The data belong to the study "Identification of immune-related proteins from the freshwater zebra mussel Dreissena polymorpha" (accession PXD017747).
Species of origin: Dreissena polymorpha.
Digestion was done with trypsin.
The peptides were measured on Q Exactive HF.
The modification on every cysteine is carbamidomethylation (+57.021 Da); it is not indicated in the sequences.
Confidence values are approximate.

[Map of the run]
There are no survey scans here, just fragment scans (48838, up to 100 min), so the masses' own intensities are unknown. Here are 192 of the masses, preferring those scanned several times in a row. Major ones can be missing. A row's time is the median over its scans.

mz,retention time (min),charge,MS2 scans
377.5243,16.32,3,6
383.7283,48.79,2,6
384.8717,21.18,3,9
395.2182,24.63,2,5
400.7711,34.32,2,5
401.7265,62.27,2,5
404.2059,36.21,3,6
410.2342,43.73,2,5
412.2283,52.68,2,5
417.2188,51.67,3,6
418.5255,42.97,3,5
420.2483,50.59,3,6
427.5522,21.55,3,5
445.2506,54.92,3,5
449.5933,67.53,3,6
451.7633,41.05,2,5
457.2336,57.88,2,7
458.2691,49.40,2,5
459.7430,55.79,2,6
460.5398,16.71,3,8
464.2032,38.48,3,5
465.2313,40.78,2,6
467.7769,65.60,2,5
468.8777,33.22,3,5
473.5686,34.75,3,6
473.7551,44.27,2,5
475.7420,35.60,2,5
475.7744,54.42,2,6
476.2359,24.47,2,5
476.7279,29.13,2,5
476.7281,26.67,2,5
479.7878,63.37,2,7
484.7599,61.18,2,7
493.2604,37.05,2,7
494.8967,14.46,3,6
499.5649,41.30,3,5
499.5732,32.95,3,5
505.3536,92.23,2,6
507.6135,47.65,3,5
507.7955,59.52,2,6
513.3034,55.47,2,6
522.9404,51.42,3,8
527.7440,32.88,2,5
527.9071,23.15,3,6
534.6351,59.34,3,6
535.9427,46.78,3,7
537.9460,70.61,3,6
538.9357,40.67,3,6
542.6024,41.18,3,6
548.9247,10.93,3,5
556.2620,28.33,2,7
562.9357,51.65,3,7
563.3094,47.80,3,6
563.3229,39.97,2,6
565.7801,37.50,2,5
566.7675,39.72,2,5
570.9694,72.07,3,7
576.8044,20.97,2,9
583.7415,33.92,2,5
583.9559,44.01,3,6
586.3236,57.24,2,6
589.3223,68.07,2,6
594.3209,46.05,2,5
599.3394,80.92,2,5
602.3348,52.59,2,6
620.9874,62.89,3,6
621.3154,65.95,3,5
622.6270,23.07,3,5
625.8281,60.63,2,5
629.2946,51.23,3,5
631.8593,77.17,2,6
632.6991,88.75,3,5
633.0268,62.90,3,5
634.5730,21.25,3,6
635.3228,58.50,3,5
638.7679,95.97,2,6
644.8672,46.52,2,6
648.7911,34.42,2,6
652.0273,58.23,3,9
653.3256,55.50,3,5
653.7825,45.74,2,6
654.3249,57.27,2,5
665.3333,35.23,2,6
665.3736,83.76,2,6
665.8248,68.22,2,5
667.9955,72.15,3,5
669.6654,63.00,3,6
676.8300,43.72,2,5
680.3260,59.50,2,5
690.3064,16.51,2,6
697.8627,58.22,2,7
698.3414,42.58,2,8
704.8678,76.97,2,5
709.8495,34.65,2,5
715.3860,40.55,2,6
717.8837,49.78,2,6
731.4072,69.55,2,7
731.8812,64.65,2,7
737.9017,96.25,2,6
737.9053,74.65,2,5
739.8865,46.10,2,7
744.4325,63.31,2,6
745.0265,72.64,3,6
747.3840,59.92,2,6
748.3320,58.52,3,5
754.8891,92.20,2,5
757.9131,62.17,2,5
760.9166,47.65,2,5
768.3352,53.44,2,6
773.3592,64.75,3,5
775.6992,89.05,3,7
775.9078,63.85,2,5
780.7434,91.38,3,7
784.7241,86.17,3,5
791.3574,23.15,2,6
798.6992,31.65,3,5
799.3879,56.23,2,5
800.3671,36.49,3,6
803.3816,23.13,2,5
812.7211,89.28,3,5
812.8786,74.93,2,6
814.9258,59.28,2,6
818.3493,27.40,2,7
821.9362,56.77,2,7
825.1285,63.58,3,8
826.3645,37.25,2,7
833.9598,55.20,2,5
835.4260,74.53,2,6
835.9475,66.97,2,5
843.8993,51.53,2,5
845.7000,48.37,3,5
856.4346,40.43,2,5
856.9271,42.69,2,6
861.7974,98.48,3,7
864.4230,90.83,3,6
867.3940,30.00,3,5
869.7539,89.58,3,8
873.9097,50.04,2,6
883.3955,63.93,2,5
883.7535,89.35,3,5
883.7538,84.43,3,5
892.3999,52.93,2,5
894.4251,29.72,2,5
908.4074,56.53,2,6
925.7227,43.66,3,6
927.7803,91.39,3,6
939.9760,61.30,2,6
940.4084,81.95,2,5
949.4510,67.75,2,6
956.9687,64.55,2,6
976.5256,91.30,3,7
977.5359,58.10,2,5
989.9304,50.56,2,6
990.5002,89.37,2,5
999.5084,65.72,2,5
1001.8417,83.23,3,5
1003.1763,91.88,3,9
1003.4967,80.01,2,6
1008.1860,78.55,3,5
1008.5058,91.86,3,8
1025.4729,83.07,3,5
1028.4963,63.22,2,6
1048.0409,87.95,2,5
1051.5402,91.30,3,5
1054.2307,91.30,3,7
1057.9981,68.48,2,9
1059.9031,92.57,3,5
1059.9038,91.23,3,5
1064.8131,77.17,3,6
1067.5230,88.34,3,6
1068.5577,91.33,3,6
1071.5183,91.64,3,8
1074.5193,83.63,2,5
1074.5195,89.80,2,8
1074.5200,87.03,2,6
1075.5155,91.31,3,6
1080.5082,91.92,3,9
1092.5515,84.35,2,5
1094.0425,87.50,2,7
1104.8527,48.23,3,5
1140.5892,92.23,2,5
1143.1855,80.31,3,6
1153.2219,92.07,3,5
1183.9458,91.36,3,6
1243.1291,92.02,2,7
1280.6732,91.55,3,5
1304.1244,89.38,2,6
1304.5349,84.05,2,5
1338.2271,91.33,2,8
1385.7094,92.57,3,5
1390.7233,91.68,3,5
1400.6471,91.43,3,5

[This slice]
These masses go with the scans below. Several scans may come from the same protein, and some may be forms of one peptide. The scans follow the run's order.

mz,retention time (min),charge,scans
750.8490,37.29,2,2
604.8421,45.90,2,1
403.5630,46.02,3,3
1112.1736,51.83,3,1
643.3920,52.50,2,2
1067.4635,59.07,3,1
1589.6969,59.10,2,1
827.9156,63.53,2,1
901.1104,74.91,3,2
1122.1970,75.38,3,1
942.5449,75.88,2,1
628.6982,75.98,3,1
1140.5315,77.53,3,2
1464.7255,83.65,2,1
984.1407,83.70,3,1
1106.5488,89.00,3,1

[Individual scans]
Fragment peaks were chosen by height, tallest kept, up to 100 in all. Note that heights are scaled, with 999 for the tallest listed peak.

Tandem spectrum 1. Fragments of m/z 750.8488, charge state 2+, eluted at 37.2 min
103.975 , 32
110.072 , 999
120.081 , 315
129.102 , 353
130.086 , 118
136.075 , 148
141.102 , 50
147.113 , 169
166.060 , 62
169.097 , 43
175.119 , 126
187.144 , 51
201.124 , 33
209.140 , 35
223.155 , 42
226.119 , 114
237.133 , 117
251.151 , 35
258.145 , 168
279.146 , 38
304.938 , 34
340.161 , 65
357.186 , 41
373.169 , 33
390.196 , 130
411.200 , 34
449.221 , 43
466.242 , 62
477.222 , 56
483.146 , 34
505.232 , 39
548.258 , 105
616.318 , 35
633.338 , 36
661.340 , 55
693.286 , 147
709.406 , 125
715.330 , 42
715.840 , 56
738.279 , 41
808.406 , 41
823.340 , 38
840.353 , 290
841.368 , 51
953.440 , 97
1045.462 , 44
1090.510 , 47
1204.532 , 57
Potential peptides:
1) APQNHIFGMDNEK (99%)
From: VWFD domain-containing protein (DPMN_105036, A0A9D4H8U5)
Ions assigned: 110.072 is Imm-H; 120.081 is Imm-F; 129.102 is y1-H2O; 130.086 is y1-NH3; 141.102 is a2; 147.113 is y1; 169.097 is b2; 223.155 is int HI-CO; 226.119 is int PQ; 251.151 is int HI; 258.145 is y2-H2O; 279.146 is b3-H2O; 340.161 is int PQN; 373.169 is y3-NH3; 390.196 is y3; 411.200 is b4; 449.221 is int IFGM; 477.222 is y8²⁺; 548.258 is b5; 661.340 is b6; 693.286 is y6; 715.330 is y12²⁺; 808.406 is b7; 840.353 is y7; 953.440 is y8; 1090.510 is y9; 1204.532 is y10

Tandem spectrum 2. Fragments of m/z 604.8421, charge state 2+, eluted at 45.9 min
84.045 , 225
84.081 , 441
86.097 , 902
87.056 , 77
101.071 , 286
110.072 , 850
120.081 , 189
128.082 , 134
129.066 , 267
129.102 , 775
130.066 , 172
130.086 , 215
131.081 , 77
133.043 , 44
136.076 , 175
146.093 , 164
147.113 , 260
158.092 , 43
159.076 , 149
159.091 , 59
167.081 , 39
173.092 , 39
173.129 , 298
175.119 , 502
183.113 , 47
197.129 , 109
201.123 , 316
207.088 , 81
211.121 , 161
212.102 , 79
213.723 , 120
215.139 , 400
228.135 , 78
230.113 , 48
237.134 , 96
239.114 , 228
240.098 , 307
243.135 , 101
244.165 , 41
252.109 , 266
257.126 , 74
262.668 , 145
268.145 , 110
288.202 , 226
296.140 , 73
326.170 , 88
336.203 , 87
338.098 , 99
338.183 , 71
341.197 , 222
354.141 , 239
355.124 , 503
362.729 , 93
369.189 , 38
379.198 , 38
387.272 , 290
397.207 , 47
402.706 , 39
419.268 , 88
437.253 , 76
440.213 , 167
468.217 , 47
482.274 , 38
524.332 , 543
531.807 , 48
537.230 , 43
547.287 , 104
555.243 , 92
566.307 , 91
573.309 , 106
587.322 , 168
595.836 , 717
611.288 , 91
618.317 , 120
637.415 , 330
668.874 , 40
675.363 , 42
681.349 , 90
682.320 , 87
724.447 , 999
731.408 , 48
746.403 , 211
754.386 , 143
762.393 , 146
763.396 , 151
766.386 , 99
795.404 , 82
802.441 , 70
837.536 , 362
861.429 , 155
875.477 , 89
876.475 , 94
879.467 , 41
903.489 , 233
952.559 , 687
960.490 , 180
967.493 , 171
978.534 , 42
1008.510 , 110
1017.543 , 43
Potential peptides:
1) QQDISLHVLR (99%)
From: VWFD domain-containing protein (DPMN_105036, A0A9D4H8U5)
Ions assigned: 84.045 is Imm-Q-NH3; 86.097 is Imm-L/I; 101.071 is a1; 110.072 is Imm-H; 158.092 is y1-NH3; 173.129 is int IS-CO; 175.119 is y1; 183.113 is int IS-H2O; 201.123 is int IS; 237.134 is int HV; 239.114 is b2-H2O; 240.098 is b2-NH3; 257.126 is b2; 288.202 is y2; 338.183 is int SLH; 354.141 is b3-H2O; 355.124 is b3-NH3; 362.729 is y6²⁺; 387.272 is y3; 402.706 is b7-H2O²⁺; 419.268 is y7²⁺; 437.253 is int SLHV; 524.332 is y4; 531.807 is y9-H2O²⁺; 555.243 is b5-NH3; 595.836 is prec-H2O²⁺; 637.415 is y5; 724.447 is y6; 837.536 is y7; 952.559 is y8; 1017.543 is b9-NH3

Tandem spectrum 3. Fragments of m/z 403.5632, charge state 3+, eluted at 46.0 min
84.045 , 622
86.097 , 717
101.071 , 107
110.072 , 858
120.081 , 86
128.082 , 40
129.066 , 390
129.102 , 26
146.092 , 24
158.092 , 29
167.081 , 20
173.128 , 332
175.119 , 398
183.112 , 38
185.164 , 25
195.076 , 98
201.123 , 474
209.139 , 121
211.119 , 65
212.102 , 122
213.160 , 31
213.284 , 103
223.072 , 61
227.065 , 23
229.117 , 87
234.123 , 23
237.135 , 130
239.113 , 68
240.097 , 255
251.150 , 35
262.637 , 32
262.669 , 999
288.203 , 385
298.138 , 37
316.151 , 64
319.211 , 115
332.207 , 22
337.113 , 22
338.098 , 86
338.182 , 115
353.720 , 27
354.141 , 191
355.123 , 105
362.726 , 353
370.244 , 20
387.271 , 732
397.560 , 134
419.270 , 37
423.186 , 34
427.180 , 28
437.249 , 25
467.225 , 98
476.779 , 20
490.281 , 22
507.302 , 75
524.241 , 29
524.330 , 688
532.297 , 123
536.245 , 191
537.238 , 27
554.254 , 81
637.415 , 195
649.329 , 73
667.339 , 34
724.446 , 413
The same neutral mass as scan 2, at another charge and at about the same time. The peaks in common include scan 2's y1, y2, y3, y4, y5, y6, y6²⁺ and y7²⁺.
Potential peptides:
1) QQDISLHVLR (99%)
From: VWFD domain-containing protein (DPMN_105036, A0A9D4H8U5)
Ions assigned: 84.045 is Imm-Q-NH3; 86.097 is Imm-L/I; 101.071 is a1; 110.072 is Imm-H; 158.092 is y1-NH3; 173.128 is int IS-CO; 175.119 is y1; 183.112 is int IS-H2O; 185.164 is int VL-CO; 201.123 is int IS; 209.139 is int HV-CO; 213.160 is int VL; 229.117 is int DI; 237.135 is int HV; 239.113 is b2-H2O; 240.097 is b2-NH3; 251.150 is int LH; 262.669 is y4²⁺; 288.203 is y2; 298.138 is int DIS-H2O; 316.151 is int DIS; 319.211 is y5²⁺; 338.182 is int SLH; 353.720 is y6-H2O²⁺; 354.141 is b3-H2O; 355.123 is b3-NH3; 362.726 is y6²⁺; 370.244 is y3-NH3; 387.271 is y3; 397.560 is prec-H2O³⁺; 419.270 is y7²⁺; 437.249 is int SLHV; 467.225 is b4-H2O; 476.779 is y8²⁺; 507.302 is y4-NH3; 524.330 is y4; 532.297 is y9-NH3²⁺; 554.254 is b5-H2O; 637.415 is y5; 667.339 is b6-H2O; 724.446 is y6

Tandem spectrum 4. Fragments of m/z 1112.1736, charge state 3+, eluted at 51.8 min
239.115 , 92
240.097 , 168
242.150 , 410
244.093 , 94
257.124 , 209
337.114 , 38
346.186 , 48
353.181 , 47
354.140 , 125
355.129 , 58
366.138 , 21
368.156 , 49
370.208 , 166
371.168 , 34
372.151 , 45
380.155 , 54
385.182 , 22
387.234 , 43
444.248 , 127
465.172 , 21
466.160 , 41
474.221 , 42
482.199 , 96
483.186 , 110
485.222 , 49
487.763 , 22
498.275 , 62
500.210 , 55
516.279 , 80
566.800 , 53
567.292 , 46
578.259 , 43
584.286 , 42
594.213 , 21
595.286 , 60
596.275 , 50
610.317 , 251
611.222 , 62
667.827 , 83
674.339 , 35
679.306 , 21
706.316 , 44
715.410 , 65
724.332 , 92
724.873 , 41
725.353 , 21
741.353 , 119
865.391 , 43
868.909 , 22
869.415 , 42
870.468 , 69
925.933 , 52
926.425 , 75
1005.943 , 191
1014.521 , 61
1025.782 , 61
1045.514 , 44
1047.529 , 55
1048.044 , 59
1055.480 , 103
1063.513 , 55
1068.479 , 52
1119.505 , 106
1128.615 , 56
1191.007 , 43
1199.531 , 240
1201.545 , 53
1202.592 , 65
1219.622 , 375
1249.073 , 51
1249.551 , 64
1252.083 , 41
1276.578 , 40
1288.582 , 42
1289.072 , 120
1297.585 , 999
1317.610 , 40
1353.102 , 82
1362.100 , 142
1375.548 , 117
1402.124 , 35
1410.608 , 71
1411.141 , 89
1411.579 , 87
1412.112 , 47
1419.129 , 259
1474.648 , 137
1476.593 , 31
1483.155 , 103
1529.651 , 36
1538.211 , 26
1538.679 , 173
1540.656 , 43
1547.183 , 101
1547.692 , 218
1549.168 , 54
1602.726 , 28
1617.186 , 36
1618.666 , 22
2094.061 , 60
Potential peptides:
1) LQQQNEPVCQVCNCELDSTGSPVTVCRR (99%)
From: VWFD domain-containing protein (DPMN_105036, A0A9D4H8U5)
Ions assigned: 242.150 is b2; 244.093 is int NE; 257.124 is int QQ; 346.186 is y5²⁺; 353.181 is b3-NH3; 354.140 is int QNE-H2O; 370.208 is b3; 371.168 is int QQN; 372.151 is int QNE; 385.182 is int QQQ; 444.248 is y7²⁺; 474.221 is y3-NH3; 485.222 is int PVCQ; 487.763 is y8²⁺; 500.210 is int QQNE; 516.279 is y9²⁺; 566.800 is y10²⁺; 584.286 is int PVCQV; 595.286 is b5-NH3; 610.317 is y11²⁺; 667.827 is y12²⁺; 674.339 is y5-NH3; 724.332 is b6-NH3; 741.353 is b6; 868.909 is y15²⁺; 869.415 is y15²⁺ M+1; 870.468 is y7-NH3; 925.933 is y16²⁺; 1005.943 is y17²⁺; 1014.521 is y9-NH3; 1055.480 is y18²⁺; 1119.505 is y19²⁺; 1191.007 is y20-NH3²⁺; 1199.531 is y20²⁺; 1202.592 is y11-NH3; 1219.622 is y11; 1249.073 is y21²⁺; 1288.582 is y22-H2O²⁺; 1289.072 is y22-NH3²⁺; 1297.585 is y22²⁺; 1317.610 is y12-NH3; 1353.102 is y23-H2O²⁺; 1362.100 is y23²⁺; 1410.608 is y24-NH3²⁺; 1419.129 is y24²⁺; 1474.648 is y25-NH3²⁺; 1483.155 is y25²⁺; 1538.679 is y26-NH3²⁺; 1547.183 is y26²⁺; 1547.692 is y26²⁺ M+1

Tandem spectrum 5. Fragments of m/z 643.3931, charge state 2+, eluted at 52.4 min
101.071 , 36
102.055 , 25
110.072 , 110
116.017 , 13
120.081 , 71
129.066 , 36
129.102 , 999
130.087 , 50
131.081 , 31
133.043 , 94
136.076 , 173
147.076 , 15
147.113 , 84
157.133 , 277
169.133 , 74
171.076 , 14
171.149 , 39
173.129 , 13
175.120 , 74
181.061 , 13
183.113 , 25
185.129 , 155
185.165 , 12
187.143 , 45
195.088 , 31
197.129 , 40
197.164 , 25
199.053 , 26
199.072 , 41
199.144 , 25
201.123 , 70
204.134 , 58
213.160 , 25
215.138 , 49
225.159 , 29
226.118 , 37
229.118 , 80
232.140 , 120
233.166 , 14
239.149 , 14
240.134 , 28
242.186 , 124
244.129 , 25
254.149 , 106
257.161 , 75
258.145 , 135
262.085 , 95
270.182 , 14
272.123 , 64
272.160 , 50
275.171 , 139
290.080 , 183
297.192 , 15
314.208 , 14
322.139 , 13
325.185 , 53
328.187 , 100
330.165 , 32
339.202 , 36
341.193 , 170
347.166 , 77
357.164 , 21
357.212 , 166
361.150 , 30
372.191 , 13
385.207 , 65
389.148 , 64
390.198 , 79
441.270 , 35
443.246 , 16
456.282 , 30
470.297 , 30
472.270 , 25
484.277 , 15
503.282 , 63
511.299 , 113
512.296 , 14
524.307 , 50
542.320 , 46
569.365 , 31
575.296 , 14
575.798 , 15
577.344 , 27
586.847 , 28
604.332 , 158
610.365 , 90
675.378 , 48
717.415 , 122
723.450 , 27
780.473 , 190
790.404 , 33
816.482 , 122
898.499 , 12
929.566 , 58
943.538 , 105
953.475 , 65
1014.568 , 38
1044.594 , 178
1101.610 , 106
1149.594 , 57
Potential peptides:
1) LKDIVITLDQK (99%)
From: VWFD domain-containing protein (DPMN_105036, A0A9D4H8U5)
Ions assigned: 101.071 is Imm-Q; 129.102 is y1-H2O; 130.087 is y1-NH3; 147.113 is y1; 225.159 is b2-NH3; 242.186 is b2; 257.161 is y2-H2O; 258.145 is y2-NH3; 275.171 is y2; 314.208 is int VIT; 328.187 is int DIV; 330.165 is int TLD; 339.202 is b3-H2O; 357.212 is b3; 372.191 is y3-H2O; 390.198 is y3; 441.270 is int DIVI; 456.282 is y8-H2O²⁺; 470.297 is b4; 503.282 is y4; 569.365 is b5; 586.847 is y10²⁺; 604.332 is y5; 717.415 is y6; 816.482 is y7; 929.566 is y8; 1044.594 is y9

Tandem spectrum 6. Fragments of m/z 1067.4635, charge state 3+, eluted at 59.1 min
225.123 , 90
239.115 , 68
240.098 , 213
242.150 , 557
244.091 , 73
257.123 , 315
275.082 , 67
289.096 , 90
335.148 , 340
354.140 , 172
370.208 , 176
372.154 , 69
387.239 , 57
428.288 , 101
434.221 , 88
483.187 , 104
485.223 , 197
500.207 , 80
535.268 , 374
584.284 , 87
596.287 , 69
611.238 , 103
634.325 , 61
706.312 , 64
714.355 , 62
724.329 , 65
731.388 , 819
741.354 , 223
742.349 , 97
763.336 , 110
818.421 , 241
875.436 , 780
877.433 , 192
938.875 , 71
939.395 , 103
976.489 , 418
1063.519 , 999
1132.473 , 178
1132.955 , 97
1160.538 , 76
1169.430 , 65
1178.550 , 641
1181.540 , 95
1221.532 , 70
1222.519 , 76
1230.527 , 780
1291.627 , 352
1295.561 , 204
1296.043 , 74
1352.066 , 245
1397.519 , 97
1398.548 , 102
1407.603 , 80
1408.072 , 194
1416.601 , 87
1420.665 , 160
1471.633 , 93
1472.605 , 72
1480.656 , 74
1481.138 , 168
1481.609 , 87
Relative to scan 4, this peptide measures about 134.13 Da lighter. The peaks in common include scan 4's b2, b3 and b6. Shifted by that mass, divided by the ion's charge: scan 4's y17²⁺ to 938.875 (y16²⁺ here), y20²⁺ to 1132.473 (y19²⁺ here), y22²⁺ to 1230.527 (y21²⁺ here), y24²⁺ to 1352.066 (y23²⁺ here).
Potential peptides:
1) LQQQNEPVCQVCNCELDSTGSPVTVCR and a sodium ion in place of a proton (+21.982 Da), position not fixed by the fragments (90%)
From: VWFD domain-containing protein (DPMN_105036, A0A9D4H8U5)
Ions assigned: 225.123 is b2-NH3; 242.150 is b2; 244.091 is int NE; 257.123 is int QQ; 275.082 is int CN; 289.096 is int CQ; 335.148 is y2; 354.140 is int QNE-H2O; 370.208 is b3; 372.154 is int QNE; 434.221 is y3; 500.207 is int QQNE; 535.268 is y4; 584.284 is int PVCQV; 634.325 is y5; 714.355 is y6-NH3; 724.329 is b6-NH3; 731.388 is y6; 741.354 is b6; 818.421 is y7; 875.436 is y8; 938.875 is y16²⁺; 976.489 is y9; 1063.519 is y10; 1132.473 is y19²⁺; 1160.538 is y11-H2O; 1178.550 is y11; 1221.532 is y21-H2O²⁺; 1230.527 is y21²⁺; 1291.627 is y12; 1352.066 is y23²⁺; 1407.603 is y24-NH3²⁺; 1471.633 is y25-NH3²⁺

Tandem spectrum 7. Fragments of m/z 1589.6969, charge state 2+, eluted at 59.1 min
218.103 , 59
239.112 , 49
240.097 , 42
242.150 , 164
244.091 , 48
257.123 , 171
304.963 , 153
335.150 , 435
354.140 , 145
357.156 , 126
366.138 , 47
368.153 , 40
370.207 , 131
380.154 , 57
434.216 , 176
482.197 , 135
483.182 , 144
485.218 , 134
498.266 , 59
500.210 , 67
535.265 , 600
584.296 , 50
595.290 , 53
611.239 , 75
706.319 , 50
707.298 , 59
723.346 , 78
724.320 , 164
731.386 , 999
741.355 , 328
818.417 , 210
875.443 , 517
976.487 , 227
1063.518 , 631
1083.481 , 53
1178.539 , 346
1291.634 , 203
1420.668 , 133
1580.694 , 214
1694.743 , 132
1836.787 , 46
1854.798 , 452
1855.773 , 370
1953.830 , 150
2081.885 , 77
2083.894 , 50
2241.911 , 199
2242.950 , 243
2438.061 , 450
Compared with scan 6, the neutral mass is about 21.99 Da lighter. Recurring here: that scan's y4, y6, y7, y8, y9, y10, y11 and y12.
Potential peptides:
1) LQQQNEPVCQVCNCELDSTGSPVTVCR (90%)
From: VWFD domain-containing protein (DPMN_105036, A0A9D4H8U5)
Ions assigned: 242.150 is b2; 244.091 is int NE; 257.123 is int QQ; 335.150 is y2; 357.156 is int PVC; 370.207 is b3; 434.216 is y3; 485.218 is int PVCQ; 498.266 is b4; 500.210 is int QQNE; 535.265 is y4; 595.290 is b5-NH3; 723.346 is b6-H2O; 724.320 is b6-NH3; 731.386 is y6; 741.355 is b6; 818.417 is y7; 875.443 is y8; 976.487 is y9; 1063.518 is y10; 1178.539 is y11; 1291.634 is y12; 1420.668 is y13; 1580.694 is y14; 1694.743 is y15; 1836.787 is y16-H2O; 1854.798 is y16; 1953.830 is y17; 2081.885 is y18; 2241.911 is y19; 2438.061 is y21

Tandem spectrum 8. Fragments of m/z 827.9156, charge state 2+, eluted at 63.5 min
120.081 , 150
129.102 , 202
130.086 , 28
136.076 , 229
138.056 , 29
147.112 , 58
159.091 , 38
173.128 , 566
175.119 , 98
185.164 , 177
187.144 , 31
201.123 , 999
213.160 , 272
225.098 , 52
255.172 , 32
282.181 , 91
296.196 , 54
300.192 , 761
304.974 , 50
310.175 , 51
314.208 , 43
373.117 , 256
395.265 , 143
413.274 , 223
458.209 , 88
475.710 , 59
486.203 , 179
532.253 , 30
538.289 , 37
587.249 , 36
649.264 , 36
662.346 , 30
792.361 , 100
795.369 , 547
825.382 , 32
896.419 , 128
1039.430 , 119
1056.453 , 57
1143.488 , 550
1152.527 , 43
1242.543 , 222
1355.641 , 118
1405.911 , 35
Potential peptides:
1) TVVLVSCTPCDIYK (99%)
From: VWFD domain-containing protein (DPMN_105036, A0A9D4H8U5)
Ions assigned: 129.102 is y1-H2O; 130.086 is y1-NH3; 136.076 is Imm-Y; 147.112 is y1; 173.128 is a2; 185.164 is int VL-CO; 201.123 is b2; 213.160 is int VL; 282.181 is b3-H2O; 300.192 is b3; 310.175 is y2; 373.117 is int PCD; 395.265 is b4-H2O; 413.274 is b4; 486.203 is int PCDI; 538.289 is y4; 649.264 is int PCDIY; 795.369 is y6; 896.419 is y7; 1039.430 is y8-NH3; 1056.453 is y8; 1143.488 is y9; 1242.543 is y10; 1355.641 is y11

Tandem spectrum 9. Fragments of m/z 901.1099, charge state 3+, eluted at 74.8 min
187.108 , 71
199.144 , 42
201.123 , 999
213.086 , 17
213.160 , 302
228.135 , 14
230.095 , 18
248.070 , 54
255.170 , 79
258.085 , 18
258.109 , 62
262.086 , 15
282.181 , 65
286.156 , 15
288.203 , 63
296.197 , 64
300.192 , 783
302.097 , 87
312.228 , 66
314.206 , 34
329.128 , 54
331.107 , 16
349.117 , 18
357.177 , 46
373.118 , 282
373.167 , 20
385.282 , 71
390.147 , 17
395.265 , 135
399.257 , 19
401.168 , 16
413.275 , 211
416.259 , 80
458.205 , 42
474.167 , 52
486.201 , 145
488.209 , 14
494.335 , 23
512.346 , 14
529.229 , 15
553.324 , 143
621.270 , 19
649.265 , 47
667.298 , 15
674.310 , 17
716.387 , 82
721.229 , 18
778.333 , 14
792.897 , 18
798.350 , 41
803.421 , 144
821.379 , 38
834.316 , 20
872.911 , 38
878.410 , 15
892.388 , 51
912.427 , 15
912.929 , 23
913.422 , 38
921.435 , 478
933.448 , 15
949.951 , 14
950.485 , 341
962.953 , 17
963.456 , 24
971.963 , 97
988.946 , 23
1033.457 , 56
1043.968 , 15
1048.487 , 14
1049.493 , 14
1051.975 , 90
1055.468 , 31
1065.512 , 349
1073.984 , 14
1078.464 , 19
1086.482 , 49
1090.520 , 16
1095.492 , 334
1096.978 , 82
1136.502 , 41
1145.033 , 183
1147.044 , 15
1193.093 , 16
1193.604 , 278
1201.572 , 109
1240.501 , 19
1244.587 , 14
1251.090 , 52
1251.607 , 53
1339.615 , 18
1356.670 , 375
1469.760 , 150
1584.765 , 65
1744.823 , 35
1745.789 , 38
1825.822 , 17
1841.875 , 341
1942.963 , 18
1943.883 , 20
Relative to scan 8, this peptide measures about 1046.49 Da heavier. The peaks in common include scan 8's b2, b3 and b4. Moved by the same mass: that scan's y1 to 1193.604 (y9 here), y2 to 1356.670 (y10 here), y4 to 1584.765 (y12 here), y6 to 1841.875 (y14 here).
Potential peptides:
1) TVVLVSCTPCDIYKDFSYHQLR (99%)
From: VWFD domain-containing protein (DPMN_105036, A0A9D4H8U5)
Ions assigned: 187.108 is int VS; 199.144 is int VV; 201.123 is b2; 213.160 is int VL; 248.070 is int SC; 262.086 is int CT; 282.181 is b3-H2O; 288.203 is y2; 300.192 is b3; 312.228 is int VVL; 331.107 is int SCT-H2O; 349.117 is int SCT; 373.118 is int PCD; 385.282 is a4; 395.265 is b4-H2O; 413.275 is b4; 416.259 is y3; 474.167 is int TPCD; 486.201 is int PCDI; 494.335 is b5-H2O; 512.346 is b5; 553.324 is y4; 649.265 is int PCDIY; 716.387 is y5; 792.897 is y12²⁺; 803.421 is y6; 872.911 is y13²⁺; 912.427 is y14-H2O²⁺; 912.929 is y14-NH3²⁺; 921.435 is y14²⁺; 933.448 is y7-NH3; 949.951 is b16²⁺; 950.485 is y7; 962.953 is y15-H2O²⁺; 963.456 is y15-NH3²⁺; 971.963 is y15²⁺; 1048.487 is y8-NH3; 1049.493 is y8-NH3 M+1; 1051.975 is y16²⁺; 1065.512 is y8; 1086.482 is y17-H2O²⁺; 1095.492 is y17²⁺; 1136.502 is y18-NH3²⁺; 1145.033 is y18²⁺; 1193.604 is y9; 1201.572 is y19²⁺; 1251.090 is y20²⁺; 1356.670 is y10; 1469.760 is y11; 1584.765 is y12; 1744.823 is y13; 1841.875 is y14

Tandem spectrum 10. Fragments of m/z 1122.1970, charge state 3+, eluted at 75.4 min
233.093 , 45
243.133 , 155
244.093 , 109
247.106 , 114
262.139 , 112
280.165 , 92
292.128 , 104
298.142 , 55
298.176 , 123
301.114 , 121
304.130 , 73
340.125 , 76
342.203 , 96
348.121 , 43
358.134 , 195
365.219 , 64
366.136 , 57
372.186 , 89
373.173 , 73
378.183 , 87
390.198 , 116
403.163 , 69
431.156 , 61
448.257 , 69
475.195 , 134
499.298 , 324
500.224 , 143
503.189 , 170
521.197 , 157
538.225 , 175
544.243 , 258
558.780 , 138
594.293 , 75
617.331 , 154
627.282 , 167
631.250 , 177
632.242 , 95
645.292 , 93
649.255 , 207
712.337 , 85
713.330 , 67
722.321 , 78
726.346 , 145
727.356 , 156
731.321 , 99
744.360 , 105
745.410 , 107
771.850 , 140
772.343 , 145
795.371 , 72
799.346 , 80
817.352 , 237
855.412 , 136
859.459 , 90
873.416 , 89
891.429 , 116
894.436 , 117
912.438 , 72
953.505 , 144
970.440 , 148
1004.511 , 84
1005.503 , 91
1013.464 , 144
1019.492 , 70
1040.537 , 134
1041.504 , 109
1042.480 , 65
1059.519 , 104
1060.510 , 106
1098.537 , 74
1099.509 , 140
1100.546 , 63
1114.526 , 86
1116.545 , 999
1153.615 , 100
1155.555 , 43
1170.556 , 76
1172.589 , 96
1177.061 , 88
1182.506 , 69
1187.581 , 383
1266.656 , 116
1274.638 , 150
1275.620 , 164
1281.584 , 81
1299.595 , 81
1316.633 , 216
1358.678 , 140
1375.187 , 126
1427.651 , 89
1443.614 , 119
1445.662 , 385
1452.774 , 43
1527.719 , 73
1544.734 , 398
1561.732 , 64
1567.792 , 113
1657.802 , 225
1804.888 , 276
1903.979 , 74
Potential peptides:
1) YGAGGDQPAPVTMDTVFIVEEAPCNKNIQDK (99%)
From: VWFD domain-containing protein (DPMN_105036, A0A9D4H8U5)
Ions assigned: 233.093 is int TM; 244.093 is int DQ; 262.139 is y2; 280.165 is int PVT-H2O; 292.128 is b3; 298.142 is int EAP; 298.176 is int PVT; 301.114 is int GDQ; 342.203 is int IVE; 348.121 is int TMD; 358.134 is int GGDQ; 365.219 is int PAPV; 372.186 is y3-H2O; 373.173 is y3-NH3; 390.198 is y3; 500.224 is int PCNK; 503.189 is b6-H2O; 521.197 is b6; 544.243 is int PVTMD; 558.780 is y9²⁺; 594.293 is y10²⁺; 617.331 is y5; 631.250 is b7-H2O; 645.292 is int PVTMDT; 649.255 is b7; 727.356 is int PCNKNI; 745.410 is y6; 799.346 is b9-H2O; 817.352 is b9; 859.459 is y7; 894.436 is y15-NH3²⁺; 1013.464 is b11; 1019.492 is y8; 1060.510 is y18²⁺; 1098.537 is y9-H2O; 1099.509 is y9-NH3; 1114.526 is b12; 1116.545 is y9; 1170.556 is y10-NH3; 1187.581 is y10; 1274.638 is y22²⁺; 1299.595 is y11-NH3; 1316.633 is y11; 1358.678 is y24²⁺; 1427.651 is y12-H2O; 1443.614 is b15-H2O; 1445.662 is y12; 1527.719 is y13-NH3; 1544.734 is y13; 1657.802 is y14; 1804.888 is y15; 1903.979 is y16

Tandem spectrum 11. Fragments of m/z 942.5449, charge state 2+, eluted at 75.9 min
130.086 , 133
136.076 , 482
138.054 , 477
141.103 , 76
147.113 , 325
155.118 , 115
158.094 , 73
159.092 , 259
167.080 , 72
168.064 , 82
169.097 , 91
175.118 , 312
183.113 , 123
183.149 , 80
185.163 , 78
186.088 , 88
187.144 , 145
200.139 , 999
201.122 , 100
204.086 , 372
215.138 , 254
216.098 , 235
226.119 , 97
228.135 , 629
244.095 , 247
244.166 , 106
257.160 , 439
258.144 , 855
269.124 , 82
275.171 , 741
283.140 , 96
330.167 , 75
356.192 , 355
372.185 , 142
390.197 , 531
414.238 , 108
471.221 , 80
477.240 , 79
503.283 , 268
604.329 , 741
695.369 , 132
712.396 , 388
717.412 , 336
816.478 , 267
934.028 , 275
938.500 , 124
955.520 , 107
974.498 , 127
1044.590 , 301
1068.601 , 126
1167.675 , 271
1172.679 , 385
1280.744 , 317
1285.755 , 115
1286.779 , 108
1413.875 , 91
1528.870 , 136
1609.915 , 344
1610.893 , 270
Relative to scan 5, the neutral mass is about 598.30 Da heavier. Recurring here: scan 5's y1, y2, y3, y4, y5, y6, y7 and y9. Shifted by that mass: that scan's b3 to 955.520 (b8 here), b4 to 1068.601 (b9 here), b5 to 1167.675 (b10 here).
Potential peptides:
1) NIQDKLKDIVITLDQK (99%)
From: VWFD domain-containing protein (DPMN_105036, A0A9D4H8U5)
Ions assigned: 130.086 is y1-NH3; 147.113 is y1; 187.144 is int IT-CO; 200.139 is a2; 215.138 is int IT; 216.098 is int QD-CO; 228.135 is b2; 244.095 is int QD; 257.160 is y2-H2O; 258.144 is y2-NH3; 275.171 is y2; 330.167 is int TLD; 356.192 is b3; 372.185 is y3-H2O; 390.197 is y3; 471.221 is b4; 503.283 is y4; 604.329 is y5; 695.369 is b6-NH3; 712.396 is b6; 717.412 is y6; 816.478 is y7; 934.028 is prec-NH3²⁺; 938.500 is b8-NH3; 955.520 is b8; 1044.590 is y9; 1068.601 is b9; 1167.675 is b10; 1172.679 is y10; 1280.744 is b11; 1285.755 is y11; 1413.875 is y12; 1528.870 is y13; 1609.915 is b14

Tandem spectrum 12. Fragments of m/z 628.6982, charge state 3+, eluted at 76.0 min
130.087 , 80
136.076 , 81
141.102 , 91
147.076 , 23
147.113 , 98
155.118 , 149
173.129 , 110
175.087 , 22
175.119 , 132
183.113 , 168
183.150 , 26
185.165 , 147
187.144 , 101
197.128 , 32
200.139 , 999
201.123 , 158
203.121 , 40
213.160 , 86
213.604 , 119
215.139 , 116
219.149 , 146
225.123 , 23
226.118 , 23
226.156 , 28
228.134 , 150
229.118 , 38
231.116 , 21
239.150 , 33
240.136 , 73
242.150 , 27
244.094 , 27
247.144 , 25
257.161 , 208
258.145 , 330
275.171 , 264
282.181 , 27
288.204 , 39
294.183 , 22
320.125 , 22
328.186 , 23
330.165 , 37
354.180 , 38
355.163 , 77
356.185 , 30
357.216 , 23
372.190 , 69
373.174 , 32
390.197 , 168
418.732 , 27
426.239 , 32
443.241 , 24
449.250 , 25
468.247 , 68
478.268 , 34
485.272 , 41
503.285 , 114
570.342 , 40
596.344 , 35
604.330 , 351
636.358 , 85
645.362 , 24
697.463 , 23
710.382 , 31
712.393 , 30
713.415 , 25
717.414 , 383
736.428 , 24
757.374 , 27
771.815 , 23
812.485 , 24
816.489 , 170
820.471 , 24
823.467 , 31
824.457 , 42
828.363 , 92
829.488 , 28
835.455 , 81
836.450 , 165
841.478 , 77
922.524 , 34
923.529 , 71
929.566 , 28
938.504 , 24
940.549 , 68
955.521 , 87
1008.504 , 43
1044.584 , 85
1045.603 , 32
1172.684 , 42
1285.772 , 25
The same neutral mass as scan 11, at another charge and at about the same time. Shared peaks include scan 11's y3, y4, y5, y6, y7, y9, y10 and y11.
Potential peptides:
1) NIQDKLKDIVITLDQK (99%)
From: VWFD domain-containing protein (DPMN_105036, A0A9D4H8U5)
Ions assigned: 130.087 is y1-NH3; 147.113 is y1; 185.165 is int IV-CO; 187.144 is int IT-CO; 197.128 is int IT-H2O; 200.139 is a2; 201.123 is int DI-CO; 213.160 is int IV; 215.139 is int IT; 228.134 is b2; 229.118 is int DI; 242.150 is int IQ; 244.094 is int QD; 257.161 is y2-H2O; 258.145 is y2-NH3; 275.171 is y2; 328.186 is int DIV; 330.165 is int TLD; 357.216 is int DKL; 372.190 is y3-H2O; 373.174 is y3-NH3; 390.197 is y3; 478.268 is b8²⁺; 485.272 is y4-H2O; 503.285 is y4; 604.330 is y5; 712.393 is b6; 717.414 is y6; 816.489 is y7; 820.471 is y14-NH3²⁺; 823.467 is b7-NH3; 929.566 is y8; 938.504 is b8-NH3; 955.521 is b8; 1044.584 is y9; 1172.684 is y10; 1285.772 is y11

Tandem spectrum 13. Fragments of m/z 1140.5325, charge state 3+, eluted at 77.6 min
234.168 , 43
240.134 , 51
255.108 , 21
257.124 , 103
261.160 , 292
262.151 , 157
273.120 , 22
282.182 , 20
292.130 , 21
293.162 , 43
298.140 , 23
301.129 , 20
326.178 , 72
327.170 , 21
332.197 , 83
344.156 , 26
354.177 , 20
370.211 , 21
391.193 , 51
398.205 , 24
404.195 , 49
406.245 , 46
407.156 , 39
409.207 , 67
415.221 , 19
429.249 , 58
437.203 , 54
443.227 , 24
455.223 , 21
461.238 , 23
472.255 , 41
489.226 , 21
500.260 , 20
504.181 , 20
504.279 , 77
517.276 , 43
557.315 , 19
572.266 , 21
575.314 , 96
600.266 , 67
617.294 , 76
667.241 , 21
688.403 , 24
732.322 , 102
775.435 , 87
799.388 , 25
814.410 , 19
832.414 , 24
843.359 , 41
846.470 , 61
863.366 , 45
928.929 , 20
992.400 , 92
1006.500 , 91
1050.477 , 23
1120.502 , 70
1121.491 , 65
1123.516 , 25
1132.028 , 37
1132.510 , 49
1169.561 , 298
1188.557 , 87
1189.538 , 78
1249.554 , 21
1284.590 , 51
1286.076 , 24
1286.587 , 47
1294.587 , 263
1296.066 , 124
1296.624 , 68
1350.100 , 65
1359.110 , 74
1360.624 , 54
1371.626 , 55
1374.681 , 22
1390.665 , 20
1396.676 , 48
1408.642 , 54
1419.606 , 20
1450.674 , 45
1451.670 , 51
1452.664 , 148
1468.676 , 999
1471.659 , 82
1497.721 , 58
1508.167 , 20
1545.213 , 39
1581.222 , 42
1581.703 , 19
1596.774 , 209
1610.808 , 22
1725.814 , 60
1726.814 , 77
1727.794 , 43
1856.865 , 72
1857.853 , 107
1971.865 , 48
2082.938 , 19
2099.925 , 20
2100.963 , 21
Potential peptides:
1) LFAGQSVEPDLYQDMEKPSDYCASLALESR (99%)
From: VWFD domain-containing protein (DPMN_105036, A0A9D4H8U5)
Ions assigned: 255.108 is int GQS-H2O; 257.124 is int AGQ; 261.160 is b2; 262.151 is y2; 273.120 is int GQS; 292.130 is int YQ; 332.197 is b3; 344.156 is int AGQS; 391.193 is y3; 404.195 is int FAGQ; 407.156 is int YQD; 415.221 is y8-NH3²⁺; 504.279 is y4; 517.276 is b5; 575.314 is y5; 617.294 is int PDLYQ; 688.403 is y6; 732.322 is int PDLYQD; 775.435 is y7; 814.410 is b8-H2O; 832.414 is b8; 846.470 is y8; 928.929 is y16²⁺; 1006.500 is y9; 1050.477 is y18²⁺; 1169.561 is y10; 1188.557 is y20²⁺; 1284.590 is y11; 1286.076 is y22-NH3²⁺; 1286.587 is y22-NH3²⁺ M+1; 1294.587 is y22²⁺; 1350.100 is y23-H2O²⁺; 1359.110 is y23²⁺; 1371.626 is y12; 1408.642 is y24²⁺; 1450.674 is y13-H2O; 1451.670 is y13-H2O M+1; 1468.676 is y13; 1596.774 is y14; 1725.814 is y15; 1726.814 is y15 M+1; 1856.865 is y16; 1857.853 is y16 M+1; 1971.865 is y17; 2082.938 is y18-NH3; 2099.925 is y18

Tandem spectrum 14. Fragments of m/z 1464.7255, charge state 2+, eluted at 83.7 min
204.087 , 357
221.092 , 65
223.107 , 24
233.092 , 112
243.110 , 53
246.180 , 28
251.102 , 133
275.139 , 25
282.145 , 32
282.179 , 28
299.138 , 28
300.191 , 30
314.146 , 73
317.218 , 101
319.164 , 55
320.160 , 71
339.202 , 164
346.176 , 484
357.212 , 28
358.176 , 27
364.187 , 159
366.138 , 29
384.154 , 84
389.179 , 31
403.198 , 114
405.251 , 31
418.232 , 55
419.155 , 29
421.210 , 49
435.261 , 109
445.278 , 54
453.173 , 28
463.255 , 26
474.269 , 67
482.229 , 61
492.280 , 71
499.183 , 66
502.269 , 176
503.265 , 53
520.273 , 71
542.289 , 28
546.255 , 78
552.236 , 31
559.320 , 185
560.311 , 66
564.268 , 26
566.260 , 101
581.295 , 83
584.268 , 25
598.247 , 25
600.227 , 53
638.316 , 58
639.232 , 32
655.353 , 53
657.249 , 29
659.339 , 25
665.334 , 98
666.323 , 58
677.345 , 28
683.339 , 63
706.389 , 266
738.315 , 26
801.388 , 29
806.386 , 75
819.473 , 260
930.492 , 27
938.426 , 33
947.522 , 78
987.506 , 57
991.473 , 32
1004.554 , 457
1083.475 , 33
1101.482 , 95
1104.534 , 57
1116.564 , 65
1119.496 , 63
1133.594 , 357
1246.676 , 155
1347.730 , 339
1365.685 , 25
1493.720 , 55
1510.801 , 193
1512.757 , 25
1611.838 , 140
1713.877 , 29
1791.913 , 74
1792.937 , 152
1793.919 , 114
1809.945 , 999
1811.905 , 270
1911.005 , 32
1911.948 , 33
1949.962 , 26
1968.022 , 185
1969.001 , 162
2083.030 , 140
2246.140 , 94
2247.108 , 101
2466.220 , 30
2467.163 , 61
Potential peptides:
1) YSLVGYYDGTPTTYTIEGQLFNQAVK (99%)
From: VWFD domain-containing protein (DPMN_105036, A0A9D4H8U5)
Ions assigned: 221.092 is int GY; 223.107 is a2; 233.092 is b2-H2O; 243.110 is int NQ; 246.180 is y2; 251.102 is b2; 300.191 is y3-NH3; 314.146 is int NQA; 317.218 is y3; 320.160 is int VGY; 346.176 is b3-H2O; 357.212 is int SLVG; 364.187 is b3; 384.154 is int GYY; 435.261 is a4; 445.278 is y4; 463.255 is b4; 492.280 is a5; 499.183 is int GYYD; 502.269 is b5-H2O; 503.265 is int QLFN; 520.273 is b5; 542.289 is y5-NH3; 559.320 is y5; 564.268 is int PTTYT; 665.334 is b6-H2O; 683.339 is b6; 706.389 is y6; 819.473 is y7; 947.522 is y8; 1004.554 is y9; 1101.482 is b10-H2O; 1116.564 is y10-NH3; 1119.496 is b10; 1133.594 is y10; 1246.676 is y11; 1347.730 is y12; 1510.801 is y13; 1611.838 is y14; 1791.913 is y16-H2O; 1809.945 is y16; 1911.005 is y17; 1968.022 is y18; 2083.030 is y19; 2467.163 is b22-NH3

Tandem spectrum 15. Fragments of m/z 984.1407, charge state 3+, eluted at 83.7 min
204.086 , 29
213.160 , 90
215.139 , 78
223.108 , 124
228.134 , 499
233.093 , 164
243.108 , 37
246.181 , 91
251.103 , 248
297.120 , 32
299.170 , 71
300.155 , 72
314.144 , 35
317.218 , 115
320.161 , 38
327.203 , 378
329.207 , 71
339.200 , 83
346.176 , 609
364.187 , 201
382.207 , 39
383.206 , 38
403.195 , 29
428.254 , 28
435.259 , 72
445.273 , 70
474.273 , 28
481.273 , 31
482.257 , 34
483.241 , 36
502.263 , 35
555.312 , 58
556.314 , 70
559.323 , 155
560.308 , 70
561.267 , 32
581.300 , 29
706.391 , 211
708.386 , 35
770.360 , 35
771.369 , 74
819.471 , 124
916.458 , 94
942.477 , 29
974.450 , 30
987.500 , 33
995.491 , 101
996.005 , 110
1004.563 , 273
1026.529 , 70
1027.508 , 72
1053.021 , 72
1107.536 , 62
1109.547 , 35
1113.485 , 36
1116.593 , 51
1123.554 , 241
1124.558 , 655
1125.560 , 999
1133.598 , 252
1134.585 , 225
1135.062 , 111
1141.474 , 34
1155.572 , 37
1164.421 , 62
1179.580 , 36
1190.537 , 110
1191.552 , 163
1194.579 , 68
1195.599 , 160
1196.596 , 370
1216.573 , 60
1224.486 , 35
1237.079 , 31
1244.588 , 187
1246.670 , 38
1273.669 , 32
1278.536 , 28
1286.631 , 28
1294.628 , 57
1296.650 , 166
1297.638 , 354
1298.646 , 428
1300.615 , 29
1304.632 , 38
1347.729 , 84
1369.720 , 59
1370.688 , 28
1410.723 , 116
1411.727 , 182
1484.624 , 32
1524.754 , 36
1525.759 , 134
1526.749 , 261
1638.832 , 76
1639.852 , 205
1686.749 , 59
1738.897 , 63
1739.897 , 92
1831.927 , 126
Against scan 14, the neutral mass is about 21.96 Da heavier. Shared peaks include scan 14's b3, y2, y3, y4, y5, y6, y7 and y9. Moved by the same mass: scan 14's y10 to 1155.572, y12 to 1369.720, y16 to 1831.927.
Potential peptides:
1) YSLVGYYDGTPTTYTIEGQLFNQAVK with a sodium ion in place of a proton (+21.982 Da) (unlocalised) (90%)
From: VWFD domain-containing protein (DPMN_105036, A0A9D4H8U5)
Ions assigned: 223.108 is a2; 233.093 is b2-H2O; 246.181 is y2; 251.103 is b2; 299.170 is int GQL; 300.155 is int TPT; 314.144 is int NQA; 317.218 is y3; 320.161 is int VGY; 346.176 is b3-H2O; 364.187 is b3; 428.254 is y4-NH3; 445.273 is y4; 474.273 is y8²⁺; 502.263 is b5-H2O; 559.323 is y5; 706.391 is y6; 819.471 is y7; 916.458 is y16²⁺; 995.491 is y18²⁺; 1004.563 is y9; 1053.021 is y19²⁺; 1125.560 is y20-H2O²⁺; 1155.572 is y10; 1216.573 is b11; 1244.588 is y22²⁺; 1369.720 is y12; 1831.927 is y16

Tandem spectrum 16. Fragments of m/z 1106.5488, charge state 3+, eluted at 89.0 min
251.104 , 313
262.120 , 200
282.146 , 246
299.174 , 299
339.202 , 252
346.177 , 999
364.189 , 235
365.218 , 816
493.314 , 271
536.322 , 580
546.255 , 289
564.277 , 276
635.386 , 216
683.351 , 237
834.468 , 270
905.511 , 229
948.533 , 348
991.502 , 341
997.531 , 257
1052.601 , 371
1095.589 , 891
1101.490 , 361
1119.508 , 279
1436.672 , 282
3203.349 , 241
Potential peptides:
1) YSLVGYYDGTPTTYTIEGQLFNQAVK(carb)FAK (40%)
From: VWFD domain-containing protein (DPMN_105036, A0A9D4H8U5), if the peptide is right
Ions assigned: 251.104 is b2; 262.120 is int FN; 299.174 is int GQL; 346.177 is b3-H2O; 364.189 is b3; 365.218 is y3; 536.322 is y4; 635.386 is y5; 683.351 is b6; 834.468 is y7; 948.533 is y8; 1095.589 is y9; 1101.490 is b10-H2O; 1119.508 is b10

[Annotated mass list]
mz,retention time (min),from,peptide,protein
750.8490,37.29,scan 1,APQNHIFGMDNEK,VWFD domain-containing protein (A0A9D4H8U5)
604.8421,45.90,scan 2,QQDISLHVLR,VWFD domain-containing protein (A0A9D4H8U5)
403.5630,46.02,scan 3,QQDISLHVLR,VWFD domain-containing protein (A0A9D4H8U5)
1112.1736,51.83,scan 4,LQQQNEPVCQVCNCELDSTGSPVTVCRR,VWFD domain-containing protein (A0A9D4H8U5)
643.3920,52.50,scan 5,LKDIVITLDQK,VWFD domain-containing protein (A0A9D4H8U5)
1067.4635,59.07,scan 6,LQQQNEPVCQVCNCELDSTGSPVTVCR + a sodium ion in place of a proton (+21.982 Da) (site open),VWFD domain-containing protein (A0A9D4H8U5)
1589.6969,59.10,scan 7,LQQQNEPVCQVCNCELDSTGSPVTVCR,VWFD domain-containing protein (A0A9D4H8U5)
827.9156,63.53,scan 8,TVVLVSCTPCDIYK,VWFD domain-containing protein (A0A9D4H8U5)
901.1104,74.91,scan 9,TVVLVSCTPCDIYKDFSYHQLR,VWFD domain-containing protein (A0A9D4H8U5)
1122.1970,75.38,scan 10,YGAGGDQPAPVTMDTVFIVEEAPCNKNIQDK,VWFD domain-containing protein (A0A9D4H8U5)
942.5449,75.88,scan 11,NIQDKLKDIVITLDQK,VWFD domain-containing protein (A0A9D4H8U5)
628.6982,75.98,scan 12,NIQDKLKDIVITLDQK,VWFD domain-containing protein (A0A9D4H8U5)
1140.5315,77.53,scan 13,LFAGQSVEPDLYQDMEKPSDYCASLALESR,VWFD domain-containing protein (A0A9D4H8U5)
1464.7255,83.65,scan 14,YSLVGYYDGTPTTYTIEGQLFNQAVK,VWFD domain-containing protein (A0A9D4H8U5)
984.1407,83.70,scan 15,"YSLVGYYDGTPTTYTIEGQLFNQAVK plus a sodium ion in place of a proton (+21.982 Da), site not determined",VWFD domain-containing protein (A0A9D4H8U5)
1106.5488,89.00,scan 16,YSLVGYYDGTPTTYTIEGQLFNQAVK(carb)FAK (only a guess),"VWFD domain-containing protein (A0A9D4H8U5), if the peptide is right"

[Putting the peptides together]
- Scans 1, 2, 3, 4, 5, 6, 7, 8, 9, 10, 11, 12, 13, 14 and 15: 11 peptides of VWFD domain-containing protein (DPMN_105036, A0A9D4H8U5). These scans cover residues 1617-1658, 1669-1694, 1733-1754, 1759-1768, 1779-1821 and 1849-1876 of its 1910 residues. Scan 16 may belong here too.